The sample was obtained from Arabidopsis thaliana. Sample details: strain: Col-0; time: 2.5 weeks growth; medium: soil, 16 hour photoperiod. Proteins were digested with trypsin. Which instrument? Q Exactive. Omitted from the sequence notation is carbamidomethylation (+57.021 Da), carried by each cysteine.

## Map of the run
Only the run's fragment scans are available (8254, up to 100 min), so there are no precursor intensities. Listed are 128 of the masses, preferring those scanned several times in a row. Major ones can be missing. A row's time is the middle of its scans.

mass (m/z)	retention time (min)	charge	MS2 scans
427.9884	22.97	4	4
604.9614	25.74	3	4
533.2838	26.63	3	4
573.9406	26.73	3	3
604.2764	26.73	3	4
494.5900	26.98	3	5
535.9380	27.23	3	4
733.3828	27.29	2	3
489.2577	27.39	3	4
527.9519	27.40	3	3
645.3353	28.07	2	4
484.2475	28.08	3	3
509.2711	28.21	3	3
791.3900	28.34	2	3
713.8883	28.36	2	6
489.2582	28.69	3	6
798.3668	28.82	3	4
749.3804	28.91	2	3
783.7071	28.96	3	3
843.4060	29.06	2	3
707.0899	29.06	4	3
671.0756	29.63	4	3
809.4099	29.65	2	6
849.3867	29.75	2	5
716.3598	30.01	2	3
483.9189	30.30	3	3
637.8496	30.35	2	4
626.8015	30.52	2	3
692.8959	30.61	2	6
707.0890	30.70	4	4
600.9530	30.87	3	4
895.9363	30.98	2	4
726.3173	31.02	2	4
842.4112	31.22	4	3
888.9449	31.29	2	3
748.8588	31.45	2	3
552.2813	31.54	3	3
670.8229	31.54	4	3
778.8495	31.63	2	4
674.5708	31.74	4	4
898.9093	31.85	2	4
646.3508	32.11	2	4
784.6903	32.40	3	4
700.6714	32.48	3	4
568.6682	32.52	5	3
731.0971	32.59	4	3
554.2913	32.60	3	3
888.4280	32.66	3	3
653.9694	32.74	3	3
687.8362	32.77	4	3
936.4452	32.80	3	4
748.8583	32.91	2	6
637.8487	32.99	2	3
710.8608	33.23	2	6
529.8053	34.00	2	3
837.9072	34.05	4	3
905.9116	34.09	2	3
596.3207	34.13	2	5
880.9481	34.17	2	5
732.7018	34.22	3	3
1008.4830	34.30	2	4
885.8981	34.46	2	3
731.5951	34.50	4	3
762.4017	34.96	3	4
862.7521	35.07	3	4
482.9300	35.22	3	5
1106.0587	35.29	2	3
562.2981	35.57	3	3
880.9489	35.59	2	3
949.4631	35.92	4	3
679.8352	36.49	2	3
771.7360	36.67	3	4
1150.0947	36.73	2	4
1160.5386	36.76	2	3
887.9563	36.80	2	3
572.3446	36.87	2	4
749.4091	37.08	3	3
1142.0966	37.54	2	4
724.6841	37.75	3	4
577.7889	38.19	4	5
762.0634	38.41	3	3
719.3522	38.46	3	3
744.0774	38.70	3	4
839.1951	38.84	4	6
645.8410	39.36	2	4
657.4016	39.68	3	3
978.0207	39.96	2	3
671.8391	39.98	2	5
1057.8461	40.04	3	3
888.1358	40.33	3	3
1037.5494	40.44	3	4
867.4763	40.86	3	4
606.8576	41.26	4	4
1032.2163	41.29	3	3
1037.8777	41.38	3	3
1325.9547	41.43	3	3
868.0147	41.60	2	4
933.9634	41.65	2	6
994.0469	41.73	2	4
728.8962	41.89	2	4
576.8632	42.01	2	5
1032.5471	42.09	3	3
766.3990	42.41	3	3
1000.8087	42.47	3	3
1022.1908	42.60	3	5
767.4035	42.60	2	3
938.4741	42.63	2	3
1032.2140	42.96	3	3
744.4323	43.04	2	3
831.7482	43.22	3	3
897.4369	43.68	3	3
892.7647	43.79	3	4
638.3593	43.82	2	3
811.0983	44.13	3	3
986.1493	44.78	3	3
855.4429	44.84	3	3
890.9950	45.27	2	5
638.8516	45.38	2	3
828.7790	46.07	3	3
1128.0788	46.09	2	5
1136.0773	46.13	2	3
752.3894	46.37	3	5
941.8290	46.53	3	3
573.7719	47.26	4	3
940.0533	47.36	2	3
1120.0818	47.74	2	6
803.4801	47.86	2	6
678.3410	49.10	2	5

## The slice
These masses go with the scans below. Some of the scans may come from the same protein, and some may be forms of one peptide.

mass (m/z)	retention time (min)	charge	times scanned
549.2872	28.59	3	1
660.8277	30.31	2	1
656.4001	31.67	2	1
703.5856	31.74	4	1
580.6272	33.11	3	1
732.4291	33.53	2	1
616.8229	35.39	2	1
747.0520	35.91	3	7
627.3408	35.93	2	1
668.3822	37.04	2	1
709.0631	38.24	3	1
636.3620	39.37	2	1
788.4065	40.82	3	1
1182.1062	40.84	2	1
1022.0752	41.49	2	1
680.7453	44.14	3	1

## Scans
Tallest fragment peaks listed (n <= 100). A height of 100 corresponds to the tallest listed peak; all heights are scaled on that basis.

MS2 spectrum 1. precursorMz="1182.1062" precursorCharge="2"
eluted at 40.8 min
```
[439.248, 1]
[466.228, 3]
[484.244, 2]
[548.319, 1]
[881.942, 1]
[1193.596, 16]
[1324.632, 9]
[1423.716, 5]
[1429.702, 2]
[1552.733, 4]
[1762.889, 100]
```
Assignments: {"548.319": "y4", "1193.596": "y10", "1324.632": "y11 +M", "1423.716": "y12 +V", "1552.733": "y13 +E", "1762.889": "y15 +PL", "881.942": "y15^2", "484.244": "b5-18"}
Matches:
1) VESVSVPLEVMPSGQFEPLYR (fairly confident, 90%)
Source protein: Peptidyl-prolyl cis-trans isomerase CYP37, chloroplastic (CYP37, P82869)

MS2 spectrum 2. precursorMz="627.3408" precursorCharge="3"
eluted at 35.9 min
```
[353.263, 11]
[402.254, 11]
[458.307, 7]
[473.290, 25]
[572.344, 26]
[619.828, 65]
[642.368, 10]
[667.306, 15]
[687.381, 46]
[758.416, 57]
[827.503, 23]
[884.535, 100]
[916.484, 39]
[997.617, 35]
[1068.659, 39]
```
Assignments: {"473.290": "y4", "572.344": "y5 +V", "687.381": "y6 +D", "758.416": "y7 +A", "916.484": "y9 +SA", "619.828": "y12^2 +PPQ", "642.368": "b6"}
Matches:
1) GPIIFNPPQSAADVAQVR (fairly confident, 90%)
Source protein: Uroporphyrinogen decarboxylase 2, chloroplastic (HEME2, O22886)

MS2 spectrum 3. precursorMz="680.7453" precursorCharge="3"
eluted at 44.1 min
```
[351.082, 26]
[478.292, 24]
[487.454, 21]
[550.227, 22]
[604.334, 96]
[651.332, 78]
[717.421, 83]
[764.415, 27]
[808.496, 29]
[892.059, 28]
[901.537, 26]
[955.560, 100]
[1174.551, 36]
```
Assignments: {"604.334": "y6", "717.421": "y7 +L", "901.537": "y9 +AI", "808.496": "b8", "955.560": "b9 +F", "478.292": "b9^2"}
Matches:
1) LALKPDGLFLAAILGGETLK (fairly confident, 90%)
Source protein: Putative methyltransferase At1g22800, mitochondrial (At1g22800, O80543)

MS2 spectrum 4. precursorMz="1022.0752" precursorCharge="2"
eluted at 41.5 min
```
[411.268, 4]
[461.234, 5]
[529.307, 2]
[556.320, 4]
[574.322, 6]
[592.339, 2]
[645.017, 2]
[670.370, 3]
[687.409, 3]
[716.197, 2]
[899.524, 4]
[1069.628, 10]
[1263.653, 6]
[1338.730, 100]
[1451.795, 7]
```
Assignments: {"899.524": "y9", "1069.628": "y11 +GI", "1338.730": "y14 +PGD", "592.339": "b5", "574.322": "b5-18", "687.409": "b6-18"}
Matches:
1) YTITLLPGDGIGPEVVSIAK (tentative, 60%)
2) none of these (tentative, 40%)
Source protein: 3-isopropylmalate dehydrogenase 2, chloroplastic (IMDH2, P93832), if the peptide is right

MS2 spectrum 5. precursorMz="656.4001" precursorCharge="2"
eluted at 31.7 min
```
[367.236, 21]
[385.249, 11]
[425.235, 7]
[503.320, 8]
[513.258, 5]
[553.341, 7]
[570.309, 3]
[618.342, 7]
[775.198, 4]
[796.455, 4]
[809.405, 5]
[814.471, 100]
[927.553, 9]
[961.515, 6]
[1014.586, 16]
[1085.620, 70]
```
Assignments: {"503.320": "y4", "618.342": "y5 +D", "814.471": "y7 +PV", "927.553": "y8 +I", "1014.586": "y9 +S", "1085.620": "y10 +A", "385.249": "b4", "796.455": "y7-18", "367.236": "b4-18"}
Matches:
1) ILASIPVDLKDK (confident, 99%)
Source protein: Peptidyl-prolyl cis-trans isomerase CYP37, chloroplastic (CYP37, P82869)

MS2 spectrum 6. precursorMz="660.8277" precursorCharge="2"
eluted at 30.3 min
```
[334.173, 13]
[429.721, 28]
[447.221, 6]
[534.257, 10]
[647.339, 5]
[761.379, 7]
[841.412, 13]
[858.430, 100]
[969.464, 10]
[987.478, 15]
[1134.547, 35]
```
Assignments: {"447.221": "y4", "534.257": "y5 +S", "647.339": "y6 +L", "761.379": "y7 +N", "858.430": "y8 +P", "429.721": "y8^2", "987.478": "y9 +E", "1134.547": "y10 +F", "334.173": "b3 +SVF", "841.412": "y8-17", "969.464": "y9-18"}
Matches:
1) SVFEPNLSENGK (confident, 99%)
Source protein: Chloroplast envelope quinone oxidoreductase homolog (CEQORH, Q9SV68)

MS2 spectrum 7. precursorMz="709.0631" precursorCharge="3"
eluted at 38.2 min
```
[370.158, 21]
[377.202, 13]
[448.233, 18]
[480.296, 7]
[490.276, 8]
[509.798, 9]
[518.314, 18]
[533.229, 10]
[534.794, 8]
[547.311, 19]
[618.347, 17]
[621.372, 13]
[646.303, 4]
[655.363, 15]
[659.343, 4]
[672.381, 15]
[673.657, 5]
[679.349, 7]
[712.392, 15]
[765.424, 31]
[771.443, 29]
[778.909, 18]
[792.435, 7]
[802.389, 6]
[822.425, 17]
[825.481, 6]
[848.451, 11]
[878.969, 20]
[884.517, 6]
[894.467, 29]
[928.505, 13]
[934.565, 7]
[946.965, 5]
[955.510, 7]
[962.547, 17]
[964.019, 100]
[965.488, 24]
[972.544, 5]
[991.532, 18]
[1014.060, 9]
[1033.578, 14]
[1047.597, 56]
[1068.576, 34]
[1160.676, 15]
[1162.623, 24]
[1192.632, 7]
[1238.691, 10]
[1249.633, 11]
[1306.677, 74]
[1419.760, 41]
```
Assignments: {"377.202": "y3 +TEK", "448.233": "y4 +A", "547.311": "y5 +V", "618.347": "y6 +A", "765.424": "y7 +F", "894.467": "y8 +E", "965.488": "y9 +A", "1192.632": "y12 +GGL", "1249.633": "y13 +G", "1306.677": "y14 +G", "1419.760": "y15 +L", "778.909": "y16^2 +H", "822.425": "y17^2 +S", "878.969": "y18^2 +L", "928.505": "y19^2 +V", "964.019": "y20^2 +A", "1047.597": "b12", "1160.676": "b13 +L", "955.510": "y20-17^2", "972.544": "b11-18"}
Matches:
1) VVAVLSHLGGGGLAEFAVATEK (confident, 99%)
Source protein: Chloroplast envelope quinone oxidoreductase homolog (CEQORH, Q9SV68)

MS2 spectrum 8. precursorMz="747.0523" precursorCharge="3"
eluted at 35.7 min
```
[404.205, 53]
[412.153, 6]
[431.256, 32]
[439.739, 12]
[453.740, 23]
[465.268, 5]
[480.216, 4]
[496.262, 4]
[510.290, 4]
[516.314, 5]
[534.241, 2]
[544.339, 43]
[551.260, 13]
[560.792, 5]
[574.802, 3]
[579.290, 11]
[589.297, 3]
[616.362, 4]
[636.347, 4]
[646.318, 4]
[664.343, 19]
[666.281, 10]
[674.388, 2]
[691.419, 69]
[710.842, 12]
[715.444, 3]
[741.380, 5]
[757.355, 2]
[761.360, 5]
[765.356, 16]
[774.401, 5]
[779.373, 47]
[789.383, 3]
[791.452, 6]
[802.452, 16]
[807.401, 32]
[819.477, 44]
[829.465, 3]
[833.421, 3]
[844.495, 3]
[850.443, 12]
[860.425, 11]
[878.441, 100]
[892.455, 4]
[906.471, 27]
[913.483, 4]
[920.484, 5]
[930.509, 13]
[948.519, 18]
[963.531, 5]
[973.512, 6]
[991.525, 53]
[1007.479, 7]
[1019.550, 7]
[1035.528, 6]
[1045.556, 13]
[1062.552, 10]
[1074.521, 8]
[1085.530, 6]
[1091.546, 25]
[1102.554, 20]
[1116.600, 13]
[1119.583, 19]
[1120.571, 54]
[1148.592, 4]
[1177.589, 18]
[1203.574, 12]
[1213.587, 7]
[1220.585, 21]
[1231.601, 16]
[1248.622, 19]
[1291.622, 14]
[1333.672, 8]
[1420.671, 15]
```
Assignments: -
Matches: unassigned

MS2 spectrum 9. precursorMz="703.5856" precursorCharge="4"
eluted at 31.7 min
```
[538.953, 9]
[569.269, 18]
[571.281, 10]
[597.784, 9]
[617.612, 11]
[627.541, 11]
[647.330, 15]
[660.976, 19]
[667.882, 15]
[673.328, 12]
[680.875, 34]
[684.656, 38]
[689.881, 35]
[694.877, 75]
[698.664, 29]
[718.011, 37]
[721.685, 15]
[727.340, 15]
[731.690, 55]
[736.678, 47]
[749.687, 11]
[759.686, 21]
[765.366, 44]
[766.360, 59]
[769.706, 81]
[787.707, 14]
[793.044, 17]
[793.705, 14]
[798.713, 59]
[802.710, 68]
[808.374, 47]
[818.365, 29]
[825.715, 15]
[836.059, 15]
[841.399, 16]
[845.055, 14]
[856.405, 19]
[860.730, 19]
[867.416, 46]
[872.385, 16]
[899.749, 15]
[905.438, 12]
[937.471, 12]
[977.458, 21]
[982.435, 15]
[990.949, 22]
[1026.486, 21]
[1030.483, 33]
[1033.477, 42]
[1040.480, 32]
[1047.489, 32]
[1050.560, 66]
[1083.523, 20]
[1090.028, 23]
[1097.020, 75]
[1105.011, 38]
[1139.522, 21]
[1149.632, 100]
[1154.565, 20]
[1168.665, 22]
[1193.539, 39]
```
Assignments: -
Matches: not identified

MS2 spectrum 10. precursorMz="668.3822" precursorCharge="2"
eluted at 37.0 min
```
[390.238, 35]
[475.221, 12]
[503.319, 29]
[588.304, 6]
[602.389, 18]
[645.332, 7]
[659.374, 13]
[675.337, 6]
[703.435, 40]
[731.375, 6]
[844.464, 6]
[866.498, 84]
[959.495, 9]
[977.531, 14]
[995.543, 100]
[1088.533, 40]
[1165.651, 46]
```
Assignments: {"390.238": "y4", "503.319": "y5 +I", "602.389": "y6 +V", "703.435": "y7 +T", "866.498": "y8 +Y", "995.543": "y9 +E", "1165.651": "y11 +GL", "977.531": "y9-18", "659.374": "precursor-18^2"}
Matches:
1) GLGLEYTVISVGK (confident, 99%)
Source protein: ATP synthase gamma chain 1, chloroplastic (ATPC1, Q01908)
Apparently also in the isolation window: FVEDLNEMLPK, charge 2, m/z 667.84; its peaks: y6 731.375, y7 844.464, y8 959.495, y9 1088.533

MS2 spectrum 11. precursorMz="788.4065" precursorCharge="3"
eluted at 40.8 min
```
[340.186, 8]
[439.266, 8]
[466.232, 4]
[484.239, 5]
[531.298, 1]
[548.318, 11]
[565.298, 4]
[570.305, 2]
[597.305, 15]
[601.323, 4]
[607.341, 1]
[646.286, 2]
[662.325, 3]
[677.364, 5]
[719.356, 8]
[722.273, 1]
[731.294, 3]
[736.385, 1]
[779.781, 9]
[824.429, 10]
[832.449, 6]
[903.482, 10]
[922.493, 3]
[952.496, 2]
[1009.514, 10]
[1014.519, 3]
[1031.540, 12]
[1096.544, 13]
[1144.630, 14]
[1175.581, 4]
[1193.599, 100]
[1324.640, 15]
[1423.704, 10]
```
The same neutral mass as scan 1, at another charge and at about the same time. The peaks in common include that scan's y4, y10, y11 and y12.
Assignments: {"548.318": "y4", "677.364": "y5 +E", "824.429": "y6 +F", "952.496": "y7 +Q", "1009.514": "y8 +G", "1096.544": "y9 +S", "1193.599": "y10 +P", "597.305": "y10^2", "1324.640": "y11 +M", "1423.704": "y12 +V", "601.323": "b6", "531.298": "y4-17", "1175.581": "y10-18", "484.239": "b5-18", "922.493": "b9-18", "340.186": "internal PLE", "646.286": "internal PSGQFE"}
Matches:
1) VESVSVPLEVMPSGQFEPLYR (confident, 99%)
Source protein: Peptidyl-prolyl cis-trans isomerase CYP37, chloroplastic (CYP37, P82869)
Apparently also in the isolation window: TSMLLQALGVAESEK, charge 2, m/z 788.92; its peaks: y7 719.356, y8 832.449, y9 903.482, y10 1031.540, y11 1144.630

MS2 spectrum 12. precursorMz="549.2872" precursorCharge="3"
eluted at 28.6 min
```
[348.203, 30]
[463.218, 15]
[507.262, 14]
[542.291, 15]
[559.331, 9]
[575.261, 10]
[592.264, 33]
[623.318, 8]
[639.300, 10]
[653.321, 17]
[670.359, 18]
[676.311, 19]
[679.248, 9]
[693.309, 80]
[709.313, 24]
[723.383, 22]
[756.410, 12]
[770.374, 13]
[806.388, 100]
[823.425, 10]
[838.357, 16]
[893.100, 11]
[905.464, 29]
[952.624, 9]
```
Assignments: {"463.218": "y5", "592.264": "y6 +E", "693.309": "y7 +T", "806.388": "y8 +I", "905.464": "y9 +V", "542.291": "b5", "670.359": "b6 +Q", "653.321": "b6-17", "723.383": "b7-18", "823.425": "b8-17"}
Matches:
1) LNTVNQAVITEDGSGK (fairly confident, 90%)
Source protein: Peptidyl-prolyl cis-trans isomerase CYP37, chloroplastic (CYP37, P82869)

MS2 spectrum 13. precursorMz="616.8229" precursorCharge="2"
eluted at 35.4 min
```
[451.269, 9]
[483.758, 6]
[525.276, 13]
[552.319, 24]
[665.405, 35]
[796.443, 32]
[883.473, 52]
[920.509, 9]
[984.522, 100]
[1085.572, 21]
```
Assignments: {"451.269": "y3 +YIR", "552.319": "y4 +T", "665.405": "y5 +I", "796.443": "y6 +M", "883.473": "y7 +S", "984.522": "y8 +T", "1085.572": "y9 +T", "483.758": "y8-18^2"}
Matches:
1) FTTSMITYIR (confident, 99%)
Source protein: Uroporphyrinogen decarboxylase 2, chloroplastic (HEME2, O22886)

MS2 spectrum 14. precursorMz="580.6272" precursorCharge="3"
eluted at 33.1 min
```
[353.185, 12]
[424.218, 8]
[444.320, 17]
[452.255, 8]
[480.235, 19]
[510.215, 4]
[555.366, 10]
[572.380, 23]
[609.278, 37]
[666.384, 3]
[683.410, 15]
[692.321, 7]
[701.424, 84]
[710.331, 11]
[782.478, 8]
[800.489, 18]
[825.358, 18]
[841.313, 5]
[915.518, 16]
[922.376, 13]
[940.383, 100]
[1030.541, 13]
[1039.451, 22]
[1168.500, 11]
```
Assignments: {"444.320": "y4", "572.380": "y5 +Q", "701.424": "y6 +E", "800.489": "y7 +V", "915.518": "y8 +D", "1030.541": "y9 +D", "480.235": "b4", "609.278": "b5 +E", "710.331": "b6 +T", "825.358": "b7 +D", "940.383": "b8 +D", "1039.451": "b9 +V", "1168.500": "b10 +E", "683.410": "y6-18", "782.478": "y7-18", "692.321": "b6-18", "922.376": "b8-18", "510.215": "internal HGWE"}
Matches:
1) VHGWETDDVEQIAIK (confident, 98%)
Source protein: Adenosine kinase 1 (ADK1, Q9SF85)

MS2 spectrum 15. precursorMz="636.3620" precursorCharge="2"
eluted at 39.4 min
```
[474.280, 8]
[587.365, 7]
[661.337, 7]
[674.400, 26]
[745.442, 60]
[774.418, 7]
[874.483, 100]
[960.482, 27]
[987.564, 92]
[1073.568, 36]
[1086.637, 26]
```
Assignments: {"474.280": "y3 +LWR", "587.365": "y4 +I", "674.400": "y5 +S", "745.442": "y6 +A", "874.483": "y7 +E", "987.564": "y8 +L", "1086.637": "y9 +V"}
Matches:
1) ANVLEASILWR (confident, 99%)
Source protein: 3-isopropylmalate dehydrogenase 2, chloroplastic (IMDH2, P93832)

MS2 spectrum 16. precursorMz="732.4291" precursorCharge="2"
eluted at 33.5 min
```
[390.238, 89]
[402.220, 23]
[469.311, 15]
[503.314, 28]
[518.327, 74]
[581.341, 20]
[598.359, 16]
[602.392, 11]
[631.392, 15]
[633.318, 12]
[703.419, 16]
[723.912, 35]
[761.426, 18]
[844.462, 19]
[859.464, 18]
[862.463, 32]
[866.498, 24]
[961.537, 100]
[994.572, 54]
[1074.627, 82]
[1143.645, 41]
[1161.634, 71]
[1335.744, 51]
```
Against scan 10, the neutral mass is about 128.09 Da heavier. The peaks in common include scan 10's y4, y5, y6 and y8.
Assignments: {"390.238": "y4", "503.314": "y5 +I", "602.392": "y6 +V", "866.498": "y8 +YT", "1335.744": "y13", "469.311": "b5", "598.359": "b6 +E", "761.426": "b7 +Y", "862.463": "b8 +T", "961.537": "b9 +V", "1074.627": "b10 +I", "1161.634": "b11 +S", "844.462": "b8-18", "1143.645": "b11-18", "723.912": "precursor-17^2"}
Matches:
1) KGLGLEYTVISVGK (confident, 99%)
Source protein: ATP synthase gamma chain 1, chloroplastic (ATPC1, Q01908)

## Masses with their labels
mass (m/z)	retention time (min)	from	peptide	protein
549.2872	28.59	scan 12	LNTVNQAVITEDGSGK	CYP37
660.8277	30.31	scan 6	SVFEPNLSENGK	CEQORH
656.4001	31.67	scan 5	ILASIPVDLKDK	CYP37
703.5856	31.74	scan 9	unknown	-
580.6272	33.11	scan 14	VHGWETDDVEQIAIK	ADK1
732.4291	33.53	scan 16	KGLGLEYTVISVGK	ATPC1
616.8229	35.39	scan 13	FTTSMITYIR	HEME2
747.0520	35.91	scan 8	unknown	-
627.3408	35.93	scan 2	GPIIFNPPQSAADVAQVR	HEME2
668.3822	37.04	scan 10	GLGLEYTVISVGK	ATPC1
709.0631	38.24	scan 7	VVAVLSHLGGGGLAEFAVATEK	CEQORH
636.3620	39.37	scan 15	ANVLEASILWR	IMDH2
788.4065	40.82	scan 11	VESVSVPLEVMPSGQFEPLYR	CYP37
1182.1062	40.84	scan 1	VESVSVPLEVMPSGQFEPLYR	CYP37
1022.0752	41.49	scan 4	YTITLLPGDGIGPEVVSIAK (uncertain)	IMDH2, if the peptide is right
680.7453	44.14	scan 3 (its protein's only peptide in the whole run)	LALKPDGLFLAAILGGETLK	At1g22800 (rests on one peptide)

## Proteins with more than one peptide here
- Scans 1, 5, 11 and 12: 3 peptides of Peptidyl-prolyl cis-trans isomerase CYP37, chloroplastic (CYP37, P82869). These scans cover residues 184-195 and 323-359 of its 466 residues.
- Scans 2 and 13: 2 peptides of Uroporphyrinogen decarboxylase 2, chloroplastic (HEME2, O22886). These scans cover residues 143-160 and 232-241 of its 394 residues.
- Scans 6 and 7: 2 peptides of Chloroplast envelope quinone oxidoreductase homolog (CEQORH, Q9SV68). These scans cover residues 93-114 and 235-246 of its 329 residues.
- Scans 10 and 16: 2 peptides of ATP synthase gamma chain 1, chloroplastic (ATPC1, Q01908). These scans cover residues 158-171 of its 373 residues.